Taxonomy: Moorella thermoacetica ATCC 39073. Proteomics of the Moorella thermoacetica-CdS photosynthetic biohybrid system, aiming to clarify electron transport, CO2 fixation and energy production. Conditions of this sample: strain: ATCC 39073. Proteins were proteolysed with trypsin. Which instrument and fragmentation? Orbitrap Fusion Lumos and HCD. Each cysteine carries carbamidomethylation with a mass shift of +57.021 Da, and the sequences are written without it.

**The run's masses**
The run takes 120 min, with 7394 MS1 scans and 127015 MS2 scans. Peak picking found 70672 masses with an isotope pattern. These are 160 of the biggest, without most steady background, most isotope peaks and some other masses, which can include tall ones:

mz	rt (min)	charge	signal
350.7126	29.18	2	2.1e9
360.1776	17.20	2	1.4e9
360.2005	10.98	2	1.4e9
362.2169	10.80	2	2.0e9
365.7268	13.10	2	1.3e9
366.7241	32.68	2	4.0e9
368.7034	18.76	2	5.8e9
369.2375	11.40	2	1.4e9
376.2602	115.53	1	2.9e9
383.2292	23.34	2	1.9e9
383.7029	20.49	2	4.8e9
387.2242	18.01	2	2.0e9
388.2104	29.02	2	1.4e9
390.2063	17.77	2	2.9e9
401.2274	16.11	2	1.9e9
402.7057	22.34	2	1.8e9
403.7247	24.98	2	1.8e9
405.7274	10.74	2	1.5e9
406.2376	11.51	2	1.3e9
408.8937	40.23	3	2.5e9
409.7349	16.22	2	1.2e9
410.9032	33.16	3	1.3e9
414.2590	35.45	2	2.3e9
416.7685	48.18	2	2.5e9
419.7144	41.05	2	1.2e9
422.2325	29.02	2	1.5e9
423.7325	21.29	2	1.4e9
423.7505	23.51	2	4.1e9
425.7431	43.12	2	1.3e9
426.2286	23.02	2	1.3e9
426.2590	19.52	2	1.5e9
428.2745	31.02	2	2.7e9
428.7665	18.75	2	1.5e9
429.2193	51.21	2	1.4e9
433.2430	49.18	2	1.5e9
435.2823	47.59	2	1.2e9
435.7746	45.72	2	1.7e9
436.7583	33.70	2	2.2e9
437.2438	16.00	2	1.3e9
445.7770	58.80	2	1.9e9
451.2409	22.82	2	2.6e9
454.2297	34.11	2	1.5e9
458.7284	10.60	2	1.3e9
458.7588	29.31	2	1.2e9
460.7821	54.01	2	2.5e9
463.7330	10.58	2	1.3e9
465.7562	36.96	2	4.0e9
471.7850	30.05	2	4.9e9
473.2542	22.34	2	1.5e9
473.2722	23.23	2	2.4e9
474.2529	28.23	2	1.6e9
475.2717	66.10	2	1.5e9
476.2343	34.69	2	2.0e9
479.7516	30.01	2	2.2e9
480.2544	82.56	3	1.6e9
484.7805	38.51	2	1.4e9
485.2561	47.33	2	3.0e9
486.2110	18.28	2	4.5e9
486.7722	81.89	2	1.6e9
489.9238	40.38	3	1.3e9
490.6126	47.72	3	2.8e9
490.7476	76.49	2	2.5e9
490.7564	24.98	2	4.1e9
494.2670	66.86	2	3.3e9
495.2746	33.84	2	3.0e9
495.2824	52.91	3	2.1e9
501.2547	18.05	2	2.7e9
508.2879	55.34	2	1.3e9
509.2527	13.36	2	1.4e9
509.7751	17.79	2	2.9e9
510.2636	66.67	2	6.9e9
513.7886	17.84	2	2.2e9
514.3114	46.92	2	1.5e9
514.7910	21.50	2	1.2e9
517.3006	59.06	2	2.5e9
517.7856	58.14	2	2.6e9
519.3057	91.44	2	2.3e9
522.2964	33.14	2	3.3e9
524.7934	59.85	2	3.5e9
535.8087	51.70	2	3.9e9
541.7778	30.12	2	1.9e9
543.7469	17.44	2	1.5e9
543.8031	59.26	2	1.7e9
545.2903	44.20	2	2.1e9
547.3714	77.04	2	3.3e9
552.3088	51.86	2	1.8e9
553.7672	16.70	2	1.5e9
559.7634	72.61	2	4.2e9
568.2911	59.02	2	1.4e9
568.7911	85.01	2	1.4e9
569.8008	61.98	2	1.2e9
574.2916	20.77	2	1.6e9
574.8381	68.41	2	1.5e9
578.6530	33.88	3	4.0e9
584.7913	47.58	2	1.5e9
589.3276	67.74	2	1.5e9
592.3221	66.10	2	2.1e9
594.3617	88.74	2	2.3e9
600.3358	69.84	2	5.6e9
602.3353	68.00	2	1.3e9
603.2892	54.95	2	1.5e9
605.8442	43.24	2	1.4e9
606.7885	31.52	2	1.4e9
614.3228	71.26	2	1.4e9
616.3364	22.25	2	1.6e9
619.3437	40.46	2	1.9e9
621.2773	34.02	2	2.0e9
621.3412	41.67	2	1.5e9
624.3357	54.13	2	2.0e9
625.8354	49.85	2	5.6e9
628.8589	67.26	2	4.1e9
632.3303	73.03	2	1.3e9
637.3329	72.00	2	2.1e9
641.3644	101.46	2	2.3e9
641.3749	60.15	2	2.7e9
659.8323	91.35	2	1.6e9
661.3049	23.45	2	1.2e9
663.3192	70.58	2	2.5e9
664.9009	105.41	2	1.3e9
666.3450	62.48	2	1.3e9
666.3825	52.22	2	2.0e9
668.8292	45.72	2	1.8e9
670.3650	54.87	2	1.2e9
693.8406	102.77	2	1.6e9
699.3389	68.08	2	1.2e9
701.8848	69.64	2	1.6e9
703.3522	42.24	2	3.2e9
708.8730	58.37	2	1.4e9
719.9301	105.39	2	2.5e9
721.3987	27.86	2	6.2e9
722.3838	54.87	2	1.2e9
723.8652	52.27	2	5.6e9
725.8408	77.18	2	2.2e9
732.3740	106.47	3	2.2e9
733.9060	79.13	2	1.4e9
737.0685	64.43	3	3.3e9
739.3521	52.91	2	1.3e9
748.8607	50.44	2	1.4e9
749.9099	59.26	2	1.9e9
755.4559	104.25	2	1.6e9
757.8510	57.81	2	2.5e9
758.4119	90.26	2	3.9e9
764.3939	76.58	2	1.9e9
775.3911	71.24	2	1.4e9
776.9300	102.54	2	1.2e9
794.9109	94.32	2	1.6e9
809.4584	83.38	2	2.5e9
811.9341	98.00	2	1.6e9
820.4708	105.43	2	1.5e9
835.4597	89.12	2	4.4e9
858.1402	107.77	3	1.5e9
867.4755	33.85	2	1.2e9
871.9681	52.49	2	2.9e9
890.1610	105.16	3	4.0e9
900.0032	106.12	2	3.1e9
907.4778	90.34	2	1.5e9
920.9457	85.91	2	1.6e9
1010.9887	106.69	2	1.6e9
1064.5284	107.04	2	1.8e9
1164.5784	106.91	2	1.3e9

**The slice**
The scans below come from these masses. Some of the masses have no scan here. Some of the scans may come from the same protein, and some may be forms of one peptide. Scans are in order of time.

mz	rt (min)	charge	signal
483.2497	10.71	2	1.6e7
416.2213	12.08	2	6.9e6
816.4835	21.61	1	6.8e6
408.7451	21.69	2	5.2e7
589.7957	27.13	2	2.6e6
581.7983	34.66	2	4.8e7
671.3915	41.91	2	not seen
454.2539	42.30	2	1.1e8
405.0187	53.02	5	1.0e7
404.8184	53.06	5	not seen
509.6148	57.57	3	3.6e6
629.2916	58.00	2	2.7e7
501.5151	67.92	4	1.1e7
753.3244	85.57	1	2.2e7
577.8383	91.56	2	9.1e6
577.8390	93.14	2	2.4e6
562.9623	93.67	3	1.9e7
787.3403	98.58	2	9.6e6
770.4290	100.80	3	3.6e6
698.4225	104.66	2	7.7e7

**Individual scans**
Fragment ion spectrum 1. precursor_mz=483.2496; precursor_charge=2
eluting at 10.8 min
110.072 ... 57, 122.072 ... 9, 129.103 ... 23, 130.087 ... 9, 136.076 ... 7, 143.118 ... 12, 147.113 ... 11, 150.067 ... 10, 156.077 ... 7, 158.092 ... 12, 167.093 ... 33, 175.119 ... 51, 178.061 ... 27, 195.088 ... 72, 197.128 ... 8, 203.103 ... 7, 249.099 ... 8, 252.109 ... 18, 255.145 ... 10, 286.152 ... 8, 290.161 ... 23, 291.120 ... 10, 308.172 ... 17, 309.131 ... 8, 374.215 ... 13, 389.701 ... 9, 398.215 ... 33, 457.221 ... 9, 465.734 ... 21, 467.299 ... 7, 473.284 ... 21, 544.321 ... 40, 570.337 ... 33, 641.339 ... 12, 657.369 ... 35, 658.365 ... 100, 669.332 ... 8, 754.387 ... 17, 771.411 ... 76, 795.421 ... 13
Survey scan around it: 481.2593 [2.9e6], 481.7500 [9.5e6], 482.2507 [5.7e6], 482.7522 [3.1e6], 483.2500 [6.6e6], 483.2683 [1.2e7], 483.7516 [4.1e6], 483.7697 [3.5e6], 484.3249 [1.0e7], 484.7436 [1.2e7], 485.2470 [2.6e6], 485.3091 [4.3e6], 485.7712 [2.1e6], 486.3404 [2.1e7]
Leading candidate: GHNSPLQGR
Probability: 98%
Fragment assignments:
110.07: imm. H
158.09: y_1-NH3
167.09: a_2
175.12: y_1
195.09: b_2
252.11: internal-HN
291.12: b_3-H2O
309.13: b_3
473.28: y_4
570.34: y_5
657.37: y_6
754.39: y_7-NH3
771.41: y_7
Looks chimeric with: GLHNAVAQR/2 at m/z 483.27, with b_3 308.17, y_3 374.22, y_5 544.32, y_6 658.37, y_7 795.42

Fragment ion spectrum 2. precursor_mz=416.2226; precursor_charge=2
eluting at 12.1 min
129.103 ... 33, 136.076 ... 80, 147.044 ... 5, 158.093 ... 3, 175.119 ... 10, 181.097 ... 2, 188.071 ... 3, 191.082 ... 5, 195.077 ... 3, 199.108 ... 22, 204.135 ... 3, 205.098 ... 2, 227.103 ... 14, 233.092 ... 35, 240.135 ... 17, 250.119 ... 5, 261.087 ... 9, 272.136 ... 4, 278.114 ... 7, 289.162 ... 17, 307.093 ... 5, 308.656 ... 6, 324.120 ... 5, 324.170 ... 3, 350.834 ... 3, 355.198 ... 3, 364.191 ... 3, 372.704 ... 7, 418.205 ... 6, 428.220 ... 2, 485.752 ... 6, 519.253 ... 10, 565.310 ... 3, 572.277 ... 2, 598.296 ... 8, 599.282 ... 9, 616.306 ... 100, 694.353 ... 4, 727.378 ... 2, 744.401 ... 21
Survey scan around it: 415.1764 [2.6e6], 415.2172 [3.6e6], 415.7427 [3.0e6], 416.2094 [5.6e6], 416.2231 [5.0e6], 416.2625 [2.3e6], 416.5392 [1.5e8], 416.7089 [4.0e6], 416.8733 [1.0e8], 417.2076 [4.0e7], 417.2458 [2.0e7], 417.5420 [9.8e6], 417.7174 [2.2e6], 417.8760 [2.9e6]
Leading candidate: KDLGENR
Probability: 90%
Fragment assignments:
158.09: y_1-NH3
175.12: y_1
199.11: b_4-NH3++
227.10: b_2-NH3
272.14: y_2-NH3
289.16: y_2
418.21: y_3

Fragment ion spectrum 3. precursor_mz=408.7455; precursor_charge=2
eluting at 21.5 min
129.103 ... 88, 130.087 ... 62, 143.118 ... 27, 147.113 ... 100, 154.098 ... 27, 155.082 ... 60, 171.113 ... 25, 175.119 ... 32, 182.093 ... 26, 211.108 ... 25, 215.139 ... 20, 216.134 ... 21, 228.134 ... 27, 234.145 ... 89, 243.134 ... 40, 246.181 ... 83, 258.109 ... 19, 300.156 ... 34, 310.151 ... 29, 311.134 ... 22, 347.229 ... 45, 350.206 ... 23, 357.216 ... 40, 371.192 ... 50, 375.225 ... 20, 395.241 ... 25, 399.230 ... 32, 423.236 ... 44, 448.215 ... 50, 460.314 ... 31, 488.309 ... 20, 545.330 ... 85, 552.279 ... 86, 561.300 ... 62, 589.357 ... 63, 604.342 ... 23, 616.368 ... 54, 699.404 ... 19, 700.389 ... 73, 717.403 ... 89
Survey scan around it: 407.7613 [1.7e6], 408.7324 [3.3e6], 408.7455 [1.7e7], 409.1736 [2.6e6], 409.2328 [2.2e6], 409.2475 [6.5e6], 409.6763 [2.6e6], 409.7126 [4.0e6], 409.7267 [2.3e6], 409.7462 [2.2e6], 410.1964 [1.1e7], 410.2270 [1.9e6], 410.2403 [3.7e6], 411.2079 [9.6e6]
Leading candidate: VQELLSK
Probability: 98%
Fragment assignments:
129.10: y_1-H2O
130.09: y_1-NH3
147.11: y_1
211.11: b_2-NH3
216.13: y_2-H2O
228.13: b_2
234.15: y_2
347.23: y_3
350.21: y_6-H2O++
371.19: internal-QEL
460.31: y_4
589.36: y_5
699.40: y_6-H2O
700.39: y_6-NH3

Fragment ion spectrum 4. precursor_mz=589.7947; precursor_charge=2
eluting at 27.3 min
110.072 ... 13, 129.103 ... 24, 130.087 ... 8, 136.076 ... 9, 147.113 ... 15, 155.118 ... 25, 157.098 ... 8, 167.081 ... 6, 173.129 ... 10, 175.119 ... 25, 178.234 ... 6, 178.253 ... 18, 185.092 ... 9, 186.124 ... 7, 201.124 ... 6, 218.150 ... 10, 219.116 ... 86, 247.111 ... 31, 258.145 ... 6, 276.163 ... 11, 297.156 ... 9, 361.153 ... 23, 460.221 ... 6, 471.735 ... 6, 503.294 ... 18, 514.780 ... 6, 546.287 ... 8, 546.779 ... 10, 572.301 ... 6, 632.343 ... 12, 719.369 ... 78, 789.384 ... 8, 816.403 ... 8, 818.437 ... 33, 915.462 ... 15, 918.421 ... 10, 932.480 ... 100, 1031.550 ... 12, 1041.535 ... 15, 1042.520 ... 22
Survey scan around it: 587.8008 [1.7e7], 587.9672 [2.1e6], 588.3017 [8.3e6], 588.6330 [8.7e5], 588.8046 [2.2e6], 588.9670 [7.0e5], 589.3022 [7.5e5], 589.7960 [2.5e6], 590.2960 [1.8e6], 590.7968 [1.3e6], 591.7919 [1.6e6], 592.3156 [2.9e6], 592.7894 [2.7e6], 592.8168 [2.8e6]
Leading candidate: M(ox)VNVSENITR
Probability: 99%
Fragment assignments:
175.12: y_1
219.12: a_2
247.11: b_2
276.16: y_2
297.16: b_3-CH4SO
361.15: b_3
460.22: b_4
503.29: y_4
632.34: y_5
719.37: y_6
818.44: y_7
915.46: y_8-NH3
932.48: y_8
1031.55: y_9

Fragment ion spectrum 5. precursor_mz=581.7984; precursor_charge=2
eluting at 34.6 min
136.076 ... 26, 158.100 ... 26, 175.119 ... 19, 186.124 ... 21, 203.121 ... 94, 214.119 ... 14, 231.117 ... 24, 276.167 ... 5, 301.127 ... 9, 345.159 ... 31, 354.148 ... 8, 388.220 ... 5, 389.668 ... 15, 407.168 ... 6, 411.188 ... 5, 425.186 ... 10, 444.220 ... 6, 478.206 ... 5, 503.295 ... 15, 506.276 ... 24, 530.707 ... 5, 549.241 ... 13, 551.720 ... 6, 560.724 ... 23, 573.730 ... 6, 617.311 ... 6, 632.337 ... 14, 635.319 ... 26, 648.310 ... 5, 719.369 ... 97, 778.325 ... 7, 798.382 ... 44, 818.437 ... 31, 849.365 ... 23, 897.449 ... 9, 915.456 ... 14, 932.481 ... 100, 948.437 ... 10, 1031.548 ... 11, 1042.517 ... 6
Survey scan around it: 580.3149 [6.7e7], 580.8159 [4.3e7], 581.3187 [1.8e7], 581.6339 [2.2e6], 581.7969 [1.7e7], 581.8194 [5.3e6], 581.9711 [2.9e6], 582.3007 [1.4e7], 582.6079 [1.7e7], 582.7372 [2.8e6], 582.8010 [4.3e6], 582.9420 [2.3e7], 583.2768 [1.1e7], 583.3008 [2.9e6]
Relative to scan 4, this peptide measures about 15.99 Da lighter. The peaks in common include scan 4's y_1, y_2, y_4, y_5, y_6, y_7, y_8 and y_9. Moved by the same mass: that scan's b_2 to 231.12, b_3 to 345.16.
Leading candidate: MVNVSENITR
Probability: 99%
Fragment assignments:
175.12: y_1
186.12: internal-VN-CO
203.12: a_2
214.12: internal-VN
231.12: b_2
276.17: y_2
345.16: b_3
503.30: y_4
632.34: y_5
719.37: y_6
818.44: y_7
915.46: y_8-NH3
932.48: y_8
1031.55: y_9
Looks chimeric with: YHPHGDAAVYETMVR/3 at m/z 582.61, with b_2 301.13, y_4 506.28, y_5 635.32, b_7 778.33, y_6 798.38, b_8 849.37, y_7 897.45, b_9 948.44

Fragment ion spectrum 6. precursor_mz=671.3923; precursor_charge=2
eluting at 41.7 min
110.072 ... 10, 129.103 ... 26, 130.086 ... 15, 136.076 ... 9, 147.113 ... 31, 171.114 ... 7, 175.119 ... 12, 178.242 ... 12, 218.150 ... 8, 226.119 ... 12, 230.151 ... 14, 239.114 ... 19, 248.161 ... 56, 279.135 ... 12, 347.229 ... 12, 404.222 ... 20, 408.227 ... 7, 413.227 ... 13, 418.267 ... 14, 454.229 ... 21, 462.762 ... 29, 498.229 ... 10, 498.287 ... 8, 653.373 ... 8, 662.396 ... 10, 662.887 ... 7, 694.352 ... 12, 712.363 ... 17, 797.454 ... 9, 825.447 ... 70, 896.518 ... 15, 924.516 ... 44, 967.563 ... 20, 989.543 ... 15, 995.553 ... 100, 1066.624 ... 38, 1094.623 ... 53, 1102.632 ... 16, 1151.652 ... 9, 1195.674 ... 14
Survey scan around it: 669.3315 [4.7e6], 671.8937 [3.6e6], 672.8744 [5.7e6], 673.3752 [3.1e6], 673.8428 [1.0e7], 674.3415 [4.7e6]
Leading candidate: RPEDITLVAVTK
Probability: 99%
Fragment assignments:
129.10: y_1-H2O
130.09: y_1-NH3
147.11: y_1
171.11: internal-VA
230.15: y_2-H2O
248.16: y_2
347.23: y_3
404.22: b_7-H2O++
413.23: b_7++
418.27: y_4
462.76: b_8++
498.23: b_4
694.35: b_6-H2O
712.36: b_6
797.45: a_7
825.45: b_7
896.52: a_8
924.52: b_8
967.56: a_9
995.55: b_9
1066.62: a_10
1094.62: b_10
1195.67: b_11

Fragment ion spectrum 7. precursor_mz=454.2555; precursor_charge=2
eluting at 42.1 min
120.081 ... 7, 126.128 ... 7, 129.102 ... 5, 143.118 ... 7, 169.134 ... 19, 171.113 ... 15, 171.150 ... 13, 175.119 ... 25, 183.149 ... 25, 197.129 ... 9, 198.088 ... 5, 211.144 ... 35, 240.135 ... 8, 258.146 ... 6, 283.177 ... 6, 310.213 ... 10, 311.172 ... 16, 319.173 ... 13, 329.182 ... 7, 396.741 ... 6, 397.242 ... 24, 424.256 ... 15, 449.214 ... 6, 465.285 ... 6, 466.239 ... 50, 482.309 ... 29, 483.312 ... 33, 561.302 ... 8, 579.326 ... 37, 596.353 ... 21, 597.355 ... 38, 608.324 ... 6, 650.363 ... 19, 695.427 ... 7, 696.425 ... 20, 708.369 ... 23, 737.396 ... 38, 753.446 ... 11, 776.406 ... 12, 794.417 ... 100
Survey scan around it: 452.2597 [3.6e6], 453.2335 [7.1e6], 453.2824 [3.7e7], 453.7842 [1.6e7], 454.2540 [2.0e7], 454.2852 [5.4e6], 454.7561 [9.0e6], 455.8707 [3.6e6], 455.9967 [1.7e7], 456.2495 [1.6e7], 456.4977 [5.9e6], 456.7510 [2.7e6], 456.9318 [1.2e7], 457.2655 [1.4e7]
Leading candidate: IGSAIFGSR
Probability: 99%
Fragment assignments:
120.08: imm. F
143.12: a_2
171.11: b_2
175.12: y_1
240.14: b_3-H2O
258.15: b_3
311.17: b_4-H2O
319.17: y_3
329.18: b_4
424.26: b_5-H2O
449.21: y_4-NH3
466.24: y_4
579.33: y_5
650.36: y_6
737.40: y_7
776.41: y_8-H2O
794.42: y_8

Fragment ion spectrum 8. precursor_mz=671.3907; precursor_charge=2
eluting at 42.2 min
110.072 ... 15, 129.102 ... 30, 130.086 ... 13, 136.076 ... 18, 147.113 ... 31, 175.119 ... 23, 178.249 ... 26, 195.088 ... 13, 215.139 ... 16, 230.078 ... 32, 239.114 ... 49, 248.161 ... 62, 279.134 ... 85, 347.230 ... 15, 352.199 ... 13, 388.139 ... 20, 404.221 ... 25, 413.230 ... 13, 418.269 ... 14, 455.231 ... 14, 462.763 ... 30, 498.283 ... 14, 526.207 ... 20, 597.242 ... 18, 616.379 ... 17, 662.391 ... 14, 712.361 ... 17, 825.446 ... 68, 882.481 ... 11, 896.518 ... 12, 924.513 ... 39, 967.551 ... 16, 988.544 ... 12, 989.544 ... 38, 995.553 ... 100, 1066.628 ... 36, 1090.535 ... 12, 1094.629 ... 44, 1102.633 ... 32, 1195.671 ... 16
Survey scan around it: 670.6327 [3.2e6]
The same precursor as scan 6. Recurring here: scan 6's b_8++, b_9, b_10, b_11, y_1, y_2, y_3 and y_4.
Leading candidate: RPEDITLVAVTK
Probability: 99%
Fragment assignments:
129.10: y_1-H2O
130.09: y_1-NH3
147.11: y_1
215.14: internal-IT
248.16: y_2
347.23: y_3
404.22: b_7-H2O++
413.23: b_7++
418.27: y_4
462.76: b_8++
498.28: b_9++
662.39: parent-H2O++
712.36: b_6
825.45: b_7
896.52: a_8
924.51: b_8
995.55: b_9
1066.63: a_10
1094.63: b_10
1195.67: b_11

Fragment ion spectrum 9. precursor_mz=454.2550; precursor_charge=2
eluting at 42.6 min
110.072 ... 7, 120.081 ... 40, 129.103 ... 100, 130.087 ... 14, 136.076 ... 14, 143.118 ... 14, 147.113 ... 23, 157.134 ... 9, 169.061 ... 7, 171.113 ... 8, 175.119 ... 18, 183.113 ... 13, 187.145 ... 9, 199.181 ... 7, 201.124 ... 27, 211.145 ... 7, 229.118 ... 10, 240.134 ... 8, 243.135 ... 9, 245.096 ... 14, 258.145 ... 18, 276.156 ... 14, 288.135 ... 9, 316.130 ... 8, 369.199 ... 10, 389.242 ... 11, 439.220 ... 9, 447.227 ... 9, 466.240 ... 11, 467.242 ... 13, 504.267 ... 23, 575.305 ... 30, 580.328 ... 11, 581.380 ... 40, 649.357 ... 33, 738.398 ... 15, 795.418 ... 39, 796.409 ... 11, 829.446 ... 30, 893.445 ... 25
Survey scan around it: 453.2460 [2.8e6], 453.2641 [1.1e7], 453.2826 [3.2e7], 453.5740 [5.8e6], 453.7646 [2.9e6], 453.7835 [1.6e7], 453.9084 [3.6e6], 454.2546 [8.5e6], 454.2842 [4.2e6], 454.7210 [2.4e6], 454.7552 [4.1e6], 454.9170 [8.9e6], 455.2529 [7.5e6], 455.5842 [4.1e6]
The same precursor as scan 7. Shared peaks include that scan's b_2, b_3, y_1 and y_4.
Leading candidate: IGSAIFGSR
Probability: 98%
Fragment assignments:
120.08: imm. F
143.12: a_2
171.11: b_2
175.12: y_1
240.13: b_3-H2O
258.15: b_3
369.20: y_7++
466.24: y_4

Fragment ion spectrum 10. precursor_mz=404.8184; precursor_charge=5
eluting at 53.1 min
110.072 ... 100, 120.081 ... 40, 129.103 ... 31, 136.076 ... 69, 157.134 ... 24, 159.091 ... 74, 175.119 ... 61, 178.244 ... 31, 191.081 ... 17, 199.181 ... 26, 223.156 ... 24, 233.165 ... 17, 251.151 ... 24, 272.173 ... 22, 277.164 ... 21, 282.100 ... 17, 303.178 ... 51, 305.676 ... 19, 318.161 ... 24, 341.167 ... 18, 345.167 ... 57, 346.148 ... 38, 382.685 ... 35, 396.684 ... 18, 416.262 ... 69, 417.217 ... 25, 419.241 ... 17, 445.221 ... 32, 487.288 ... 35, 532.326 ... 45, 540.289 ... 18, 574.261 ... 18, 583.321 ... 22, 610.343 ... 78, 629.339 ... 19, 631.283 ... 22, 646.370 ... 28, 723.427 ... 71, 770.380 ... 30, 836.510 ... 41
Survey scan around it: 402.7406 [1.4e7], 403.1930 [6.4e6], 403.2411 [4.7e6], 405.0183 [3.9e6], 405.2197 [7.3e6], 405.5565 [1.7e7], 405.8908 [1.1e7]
Leading candidate: QPHVEGVNWHLIGHLQR
Probability: 99%
Fragment assignments:
110.07: imm. H
159.09: imm. W
175.12: y_1
223.16: internal-HL-CO
251.15: internal-HL
277.16: y_4++
303.18: y_2
305.68: y_5++
345.17: b_3-H2O
346.15: b_3-NH3
416.26: y_3
445.22: b_4-NH3
487.29: y_8++
574.26: b_5-NH3
610.34: y_5
631.28: b_6-NH3
723.43: y_6
836.51: y_7

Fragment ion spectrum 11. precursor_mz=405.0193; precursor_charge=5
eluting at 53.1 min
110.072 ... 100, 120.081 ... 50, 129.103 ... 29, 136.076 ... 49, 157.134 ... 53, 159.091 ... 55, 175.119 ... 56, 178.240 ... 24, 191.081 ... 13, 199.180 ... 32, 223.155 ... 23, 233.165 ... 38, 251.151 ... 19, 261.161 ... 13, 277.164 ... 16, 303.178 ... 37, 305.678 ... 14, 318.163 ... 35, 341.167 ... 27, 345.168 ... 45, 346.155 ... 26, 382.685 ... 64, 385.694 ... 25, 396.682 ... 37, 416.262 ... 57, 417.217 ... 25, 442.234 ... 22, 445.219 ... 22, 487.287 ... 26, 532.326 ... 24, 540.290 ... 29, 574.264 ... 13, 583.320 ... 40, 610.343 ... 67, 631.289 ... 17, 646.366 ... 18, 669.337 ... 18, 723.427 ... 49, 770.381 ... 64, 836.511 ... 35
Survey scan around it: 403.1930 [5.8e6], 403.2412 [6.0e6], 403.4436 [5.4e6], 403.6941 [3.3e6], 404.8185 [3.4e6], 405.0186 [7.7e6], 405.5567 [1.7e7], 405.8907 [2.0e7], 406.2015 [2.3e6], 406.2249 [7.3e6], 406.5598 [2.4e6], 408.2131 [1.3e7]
Leading candidate: QPHVEGVNWHLIGHLQR selected as M+1
Probability: 98%
Fragment assignments:
110.07: imm. H
159.09: imm. W
175.12: y_1
223.16: internal-HL-CO
251.15: internal-HL
277.16: y_4++
303.18: y_2
305.68: y_5++
345.17: b_3-H2O
346.16: b_3-NH3
416.26: y_3
445.22: b_4-NH3
487.29: y_8++
574.26: b_5-NH3
610.34: y_5
631.29: b_6-NH3
723.43: y_6
836.51: y_7

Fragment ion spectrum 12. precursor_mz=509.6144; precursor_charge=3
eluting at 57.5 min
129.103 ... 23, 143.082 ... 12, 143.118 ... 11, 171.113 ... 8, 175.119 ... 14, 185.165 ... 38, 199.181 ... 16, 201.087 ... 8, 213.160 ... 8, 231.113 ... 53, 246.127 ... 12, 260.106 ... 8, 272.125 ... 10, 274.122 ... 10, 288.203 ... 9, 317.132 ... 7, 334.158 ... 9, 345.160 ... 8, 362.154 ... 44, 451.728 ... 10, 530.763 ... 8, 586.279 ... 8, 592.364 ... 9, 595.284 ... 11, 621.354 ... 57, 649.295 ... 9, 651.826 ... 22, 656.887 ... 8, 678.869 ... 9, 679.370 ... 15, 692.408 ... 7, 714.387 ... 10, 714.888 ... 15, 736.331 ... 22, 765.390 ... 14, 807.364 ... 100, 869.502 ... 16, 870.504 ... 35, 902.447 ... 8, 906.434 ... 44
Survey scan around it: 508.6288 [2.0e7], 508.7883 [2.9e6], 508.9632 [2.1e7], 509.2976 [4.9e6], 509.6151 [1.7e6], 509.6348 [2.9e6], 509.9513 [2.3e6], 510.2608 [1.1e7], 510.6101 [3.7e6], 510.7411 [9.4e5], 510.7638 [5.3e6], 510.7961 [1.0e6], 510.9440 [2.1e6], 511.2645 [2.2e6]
Leading candidate: VADPEEVRPVFLR
Probability: 80%
Fragment assignments:
143.12: a_2
171.11: b_2
175.12: y_1
288.20: y_2
621.35: y_10++
678.87: y_11++
679.37: y_11++ isotope
714.39: y_12++
714.89: y_12++ isotope

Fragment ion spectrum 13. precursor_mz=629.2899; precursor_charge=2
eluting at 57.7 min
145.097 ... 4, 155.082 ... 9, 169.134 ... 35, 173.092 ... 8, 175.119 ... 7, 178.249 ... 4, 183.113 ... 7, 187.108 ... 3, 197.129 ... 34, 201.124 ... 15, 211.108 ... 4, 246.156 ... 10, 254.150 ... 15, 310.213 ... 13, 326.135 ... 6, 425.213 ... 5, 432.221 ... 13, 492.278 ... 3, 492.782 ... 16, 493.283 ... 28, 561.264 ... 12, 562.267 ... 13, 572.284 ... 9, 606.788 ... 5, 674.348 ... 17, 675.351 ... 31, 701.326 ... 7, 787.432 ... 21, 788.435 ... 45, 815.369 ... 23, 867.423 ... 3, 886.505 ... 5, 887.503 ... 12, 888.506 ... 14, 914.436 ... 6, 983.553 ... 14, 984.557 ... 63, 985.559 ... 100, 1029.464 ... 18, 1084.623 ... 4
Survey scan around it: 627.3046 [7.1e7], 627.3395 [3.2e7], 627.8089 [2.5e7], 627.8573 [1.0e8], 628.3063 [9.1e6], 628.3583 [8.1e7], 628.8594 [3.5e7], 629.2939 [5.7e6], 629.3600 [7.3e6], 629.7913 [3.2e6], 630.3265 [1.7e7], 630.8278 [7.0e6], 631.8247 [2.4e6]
Leading candidate: EVDVNEFYSR
Probability: 99%
Fragment assignments:
175.12: y_1
201.12: a_2
211.11: b_2-H2O
326.14: b_3-H2O
425.21: y_3
572.28: y_4
701.33: y_5
815.37: y_6
914.44: y_7
1029.46: y_8
Looks chimeric with: ATVPVILEGEAR/2 at m/z 627.86, with b_2 173.09, y_2 246.16, y_4 432.22, y_5 561.26, y_6 674.35, y_7 787.43, y_8 886.51, y_9 983.55

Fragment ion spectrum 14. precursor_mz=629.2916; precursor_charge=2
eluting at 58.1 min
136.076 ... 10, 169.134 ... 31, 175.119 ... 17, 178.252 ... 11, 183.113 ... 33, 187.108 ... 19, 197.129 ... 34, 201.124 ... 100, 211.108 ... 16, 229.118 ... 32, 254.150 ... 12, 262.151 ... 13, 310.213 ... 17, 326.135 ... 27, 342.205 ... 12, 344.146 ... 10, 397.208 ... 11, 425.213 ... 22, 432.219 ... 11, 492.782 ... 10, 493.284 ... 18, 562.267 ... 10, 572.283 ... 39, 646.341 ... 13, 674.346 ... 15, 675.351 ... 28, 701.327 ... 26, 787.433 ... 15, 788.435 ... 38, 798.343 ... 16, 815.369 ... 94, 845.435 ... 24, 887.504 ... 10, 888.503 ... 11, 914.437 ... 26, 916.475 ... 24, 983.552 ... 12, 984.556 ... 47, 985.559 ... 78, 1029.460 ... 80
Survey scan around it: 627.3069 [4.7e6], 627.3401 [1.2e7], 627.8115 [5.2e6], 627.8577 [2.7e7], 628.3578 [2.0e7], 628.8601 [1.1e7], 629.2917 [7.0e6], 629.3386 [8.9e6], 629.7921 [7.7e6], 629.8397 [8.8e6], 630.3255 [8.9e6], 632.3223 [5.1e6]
Same precursor as scan 13 and at about the same time. Recurring here: scan 13's y_1, y_3, y_4, y_5, y_6, y_7 and y_8.
Leading candidate: EVDVNEFYSR
Probability: 99%
Fragment assignments:
136.08: imm. Y
175.12: y_1
201.12: a_2
211.11: b_2-H2O
229.12: b_2
262.15: y_2
326.14: b_3-H2O
344.15: b_3
425.21: y_3
572.28: y_4
701.33: y_5
798.34: y_6-NH3
815.37: y_6
914.44: y_7
1029.46: y_8
Looks chimeric with: ATVPVILEGEAR/2 at m/z 627.86, with y_4 432.22, y_6 674.35, y_7 787.43, y_9 983.55

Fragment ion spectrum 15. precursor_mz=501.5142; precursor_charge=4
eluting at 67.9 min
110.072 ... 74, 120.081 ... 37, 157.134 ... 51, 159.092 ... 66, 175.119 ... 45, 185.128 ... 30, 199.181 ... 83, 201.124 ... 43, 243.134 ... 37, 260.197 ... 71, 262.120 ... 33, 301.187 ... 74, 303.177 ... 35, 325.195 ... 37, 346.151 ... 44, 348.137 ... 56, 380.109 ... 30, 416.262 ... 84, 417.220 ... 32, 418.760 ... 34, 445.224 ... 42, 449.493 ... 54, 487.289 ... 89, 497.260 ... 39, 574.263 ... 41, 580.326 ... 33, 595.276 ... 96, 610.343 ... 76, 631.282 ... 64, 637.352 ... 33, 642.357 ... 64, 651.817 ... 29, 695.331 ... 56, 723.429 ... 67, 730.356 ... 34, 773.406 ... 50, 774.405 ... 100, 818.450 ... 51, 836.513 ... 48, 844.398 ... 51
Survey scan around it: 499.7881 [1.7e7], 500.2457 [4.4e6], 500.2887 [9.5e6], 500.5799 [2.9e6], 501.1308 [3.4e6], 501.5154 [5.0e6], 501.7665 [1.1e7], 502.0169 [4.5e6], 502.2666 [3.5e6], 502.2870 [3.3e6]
Relative to scan 10, the neutral mass is about 17.03 Da lighter. Recurring here: scan 10's y_1, y_2, y_3, y_5, y_6, y_7 and y_8++.
Leading candidate: (pyro)-QPHVEGVNWHLIGHLQR
Probability: 99%
Fragment assignments:
110.07: imm. H
159.09: imm. W
175.12: y_1
303.18: y_2
325.20: y_8+++
346.15: b_3
416.26: y_3
418.76: y_7++
445.22: b_4
449.49: y_15++++
487.29: y_8++
497.26: parent-NH3++++
574.26: b_5
580.33: y_9++
610.34: y_5
631.28: b_6
637.35: y_10++
723.43: y_6
730.36: b_7
836.51: y_7
844.40: b_8

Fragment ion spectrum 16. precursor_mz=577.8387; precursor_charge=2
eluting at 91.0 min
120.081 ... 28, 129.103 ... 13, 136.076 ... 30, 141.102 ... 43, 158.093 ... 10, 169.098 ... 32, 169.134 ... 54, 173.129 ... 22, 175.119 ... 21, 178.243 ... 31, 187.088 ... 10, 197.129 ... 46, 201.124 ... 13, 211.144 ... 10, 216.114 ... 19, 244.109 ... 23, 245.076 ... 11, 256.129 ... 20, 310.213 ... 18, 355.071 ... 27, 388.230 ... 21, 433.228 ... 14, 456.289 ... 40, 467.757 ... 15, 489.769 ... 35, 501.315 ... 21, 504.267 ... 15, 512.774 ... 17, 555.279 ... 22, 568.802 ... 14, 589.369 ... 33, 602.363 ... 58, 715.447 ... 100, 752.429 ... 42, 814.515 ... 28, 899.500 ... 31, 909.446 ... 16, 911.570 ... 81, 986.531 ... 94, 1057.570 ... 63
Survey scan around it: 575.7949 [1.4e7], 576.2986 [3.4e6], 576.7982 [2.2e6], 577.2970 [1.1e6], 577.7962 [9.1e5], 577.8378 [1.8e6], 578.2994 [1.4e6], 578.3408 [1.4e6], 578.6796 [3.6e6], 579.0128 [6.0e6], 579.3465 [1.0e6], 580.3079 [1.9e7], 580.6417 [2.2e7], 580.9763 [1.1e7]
Leading candidate: GWPVLTIVGGR
Probability: 99%
Fragment assignments:
158.09: y_1-NH3
175.12: y_1
216.11: a_2
244.11: b_2
310.21: internal-PVL
388.23: y_4
456.29: y_9++
501.32: y_5
602.36: y_6
715.45: y_7
814.52: y_8
911.57: y_9

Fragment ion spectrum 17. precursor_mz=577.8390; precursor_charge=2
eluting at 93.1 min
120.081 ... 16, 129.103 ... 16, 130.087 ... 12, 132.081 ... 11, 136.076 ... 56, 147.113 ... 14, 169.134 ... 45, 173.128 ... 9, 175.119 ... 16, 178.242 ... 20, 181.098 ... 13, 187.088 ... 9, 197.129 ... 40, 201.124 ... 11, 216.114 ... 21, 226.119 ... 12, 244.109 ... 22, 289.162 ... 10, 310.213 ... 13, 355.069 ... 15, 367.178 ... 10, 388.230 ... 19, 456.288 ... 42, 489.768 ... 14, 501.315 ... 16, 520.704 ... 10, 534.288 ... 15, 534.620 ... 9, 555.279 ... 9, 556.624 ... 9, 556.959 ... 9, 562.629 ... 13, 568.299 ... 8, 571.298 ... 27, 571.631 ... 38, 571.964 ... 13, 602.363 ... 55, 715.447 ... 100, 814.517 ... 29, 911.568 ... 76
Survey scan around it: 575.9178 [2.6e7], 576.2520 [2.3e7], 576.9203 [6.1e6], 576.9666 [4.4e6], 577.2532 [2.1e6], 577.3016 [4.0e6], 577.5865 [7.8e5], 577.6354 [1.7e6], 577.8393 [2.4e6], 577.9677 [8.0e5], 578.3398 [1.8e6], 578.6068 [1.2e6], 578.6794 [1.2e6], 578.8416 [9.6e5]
The same precursor as scan 16, but 2 min later. The peaks in common include that scan's y_1, y_4, y_5, y_6, y_7, y_8, y_9 and y_9++.
Leading candidate: GWPVLTIVGGR
Probability: 99%
Fragment assignments:
169.13: internal-PV-CO
175.12: y_1
197.13: internal-PV
216.11: a_2
244.11: b_2
289.16: y_3
310.21: internal-PVL
388.23: y_4
456.29: y_9++
501.32: y_5
602.36: y_6
715.45: y_7
814.52: y_8
911.57: y_9

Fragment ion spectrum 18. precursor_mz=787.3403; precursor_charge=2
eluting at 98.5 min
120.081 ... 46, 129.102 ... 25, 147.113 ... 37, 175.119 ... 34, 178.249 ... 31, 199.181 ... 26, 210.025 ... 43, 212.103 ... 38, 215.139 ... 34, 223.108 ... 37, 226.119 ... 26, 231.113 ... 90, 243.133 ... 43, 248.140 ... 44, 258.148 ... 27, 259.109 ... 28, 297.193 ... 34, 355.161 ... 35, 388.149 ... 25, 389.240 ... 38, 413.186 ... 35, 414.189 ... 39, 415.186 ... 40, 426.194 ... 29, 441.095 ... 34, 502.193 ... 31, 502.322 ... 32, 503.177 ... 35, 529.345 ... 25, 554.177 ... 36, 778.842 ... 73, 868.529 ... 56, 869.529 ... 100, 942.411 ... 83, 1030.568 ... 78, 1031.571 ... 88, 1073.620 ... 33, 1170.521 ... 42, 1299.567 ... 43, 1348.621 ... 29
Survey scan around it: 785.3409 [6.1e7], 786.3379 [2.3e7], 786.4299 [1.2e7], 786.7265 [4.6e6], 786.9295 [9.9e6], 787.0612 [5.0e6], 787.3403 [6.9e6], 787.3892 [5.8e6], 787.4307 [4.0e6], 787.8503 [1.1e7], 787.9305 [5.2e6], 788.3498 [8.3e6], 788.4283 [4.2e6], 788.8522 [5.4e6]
Leading candidate: unassigned

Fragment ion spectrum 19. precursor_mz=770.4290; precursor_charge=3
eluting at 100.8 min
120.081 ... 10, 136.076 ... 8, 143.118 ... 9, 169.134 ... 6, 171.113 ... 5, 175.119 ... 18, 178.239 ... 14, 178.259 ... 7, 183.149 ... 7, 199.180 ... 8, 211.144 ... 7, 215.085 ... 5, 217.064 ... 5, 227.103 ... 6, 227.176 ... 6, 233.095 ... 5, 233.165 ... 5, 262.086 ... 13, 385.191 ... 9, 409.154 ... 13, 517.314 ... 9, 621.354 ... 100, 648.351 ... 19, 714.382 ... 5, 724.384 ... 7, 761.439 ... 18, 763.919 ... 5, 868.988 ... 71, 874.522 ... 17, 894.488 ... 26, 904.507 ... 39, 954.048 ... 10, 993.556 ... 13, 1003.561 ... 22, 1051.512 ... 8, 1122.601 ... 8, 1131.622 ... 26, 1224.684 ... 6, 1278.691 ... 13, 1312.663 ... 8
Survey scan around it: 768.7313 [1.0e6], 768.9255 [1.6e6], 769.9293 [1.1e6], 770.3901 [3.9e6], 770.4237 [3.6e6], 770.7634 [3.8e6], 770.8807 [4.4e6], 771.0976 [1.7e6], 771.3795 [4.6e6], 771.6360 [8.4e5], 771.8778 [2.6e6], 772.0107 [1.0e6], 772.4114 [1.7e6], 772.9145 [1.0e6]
Leading candidate: GLMTVAPLVADPEEVRPVFLR
Probability: 90%
Fragment assignments:
120.08: imm. F
143.12: a_2
171.11: b_2
175.12: y_1
183.15: internal-PL-CO
211.14: internal-PL
215.09: internal-MT-H2O
227.10: internal-PE
233.10: internal-MT
385.19: b_4-H2O
517.31: y_4-NH3
621.35: y_10++
714.38: y_12++
763.92: y_13++
868.99: y_15++
904.51: y_16++
954.05: y_17++
1224.68: y_10-NH3

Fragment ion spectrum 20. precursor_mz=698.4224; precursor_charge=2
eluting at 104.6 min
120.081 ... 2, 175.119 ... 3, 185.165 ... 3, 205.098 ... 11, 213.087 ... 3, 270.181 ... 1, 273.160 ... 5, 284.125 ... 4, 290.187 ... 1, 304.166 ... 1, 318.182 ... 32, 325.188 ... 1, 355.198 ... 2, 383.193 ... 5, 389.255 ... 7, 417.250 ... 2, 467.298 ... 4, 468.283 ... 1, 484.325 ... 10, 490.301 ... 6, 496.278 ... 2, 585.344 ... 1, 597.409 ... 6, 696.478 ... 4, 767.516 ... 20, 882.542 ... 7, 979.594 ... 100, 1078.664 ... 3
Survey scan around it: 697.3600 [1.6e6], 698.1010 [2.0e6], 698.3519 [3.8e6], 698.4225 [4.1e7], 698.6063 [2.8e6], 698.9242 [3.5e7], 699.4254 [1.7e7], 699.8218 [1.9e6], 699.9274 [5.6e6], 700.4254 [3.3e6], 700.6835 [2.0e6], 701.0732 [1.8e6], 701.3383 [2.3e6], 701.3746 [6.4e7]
Leading candidate: FGLVPDAVIPLVR
Probability: 99%
Fragment assignments:
120.08: imm. F
175.12: y_1
205.10: b_2
213.09: internal-PD
270.18: internal-GLV
284.13: internal-PDA
290.19: a_3
318.18: b_3
383.19: internal-VPDA
389.26: a_4
417.25: b_4
467.30: y_4-NH3
484.33: y_4
490.30: y_9++
496.28: internal-PDAVI
597.41: y_5
696.48: y_6
767.52: y_7
882.54: y_8
979.59: y_9
1078.66: y_10

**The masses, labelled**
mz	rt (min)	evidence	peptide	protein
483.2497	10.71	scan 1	GHNSPLQGR	pyrC
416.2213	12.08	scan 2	KDLGENR	Pyridoxal phosphate homeostasis protein (Q2RK64)
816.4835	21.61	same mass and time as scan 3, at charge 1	VQELLSK	Pyridoxal phosphate homeostasis protein (Q2RK64)
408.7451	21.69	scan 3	VQELLSK	Pyridoxal phosphate homeostasis protein (Q2RK64)
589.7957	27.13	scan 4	M(ox)VNVSENITR	Pyridoxal phosphate homeostasis protein (Q2RK64)
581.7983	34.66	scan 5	MVNVSENITR	Pyridoxal phosphate homeostasis protein (Q2RK64)
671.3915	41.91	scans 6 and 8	RPEDITLVAVTK	Pyridoxal phosphate homeostasis protein (Q2RK64)
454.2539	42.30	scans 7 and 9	IGSAIFGSR	Pyridoxal phosphate homeostasis protein (Q2RK64)
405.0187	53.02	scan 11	QPHVEGVNWHLIGHLQR selected as M+1	Pyridoxal phosphate homeostasis protein (Q2RK64)
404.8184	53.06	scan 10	QPHVEGVNWHLIGHLQR	Pyridoxal phosphate homeostasis protein (Q2RK64)
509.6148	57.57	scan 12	VADPEEVRPVFLR (uncertain)	Pyridoxal phosphate homeostasis protein (Q2RK64), if the peptide is right
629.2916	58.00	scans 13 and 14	EVDVNEFYSR	pyrC
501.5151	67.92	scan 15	(pyro)-QPHVEGVNWHLIGHLQR	Pyridoxal phosphate homeostasis protein (Q2RK64)
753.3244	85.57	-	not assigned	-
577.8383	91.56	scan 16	GWPVLTIVGGR	pyrC
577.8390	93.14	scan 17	GWPVLTIVGGR	pyrC
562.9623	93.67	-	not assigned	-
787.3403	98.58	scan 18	not assigned	-
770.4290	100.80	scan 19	GLMTVAPLVADPEEVRPVFLR	Pyridoxal phosphate homeostasis protein (Q2RK64)
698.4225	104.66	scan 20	FGLVPDAVIPLVR	Pyridoxal phosphate homeostasis protein (Q2RK64)

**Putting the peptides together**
- Scans 1, 13, 14, 16 and 17: 3 peptides of Dihydroorotase (pyrC, Q2RK42). These scans cover residues 388-406 and 410-420 of its 431 residues.
- Scans 2, 3, 4, 5, 6, 7, 8, 9, 10, 11, 15, 19 and 20: 8 peptides of Pyridoxal phosphate homeostasis protein (Moth_0858, Q2RK64). These scans cover residues 1-10, 25-36, 52-82, 133-145, 157-177 and 219-227 of its 236 residues. Scan 12 may belong here too.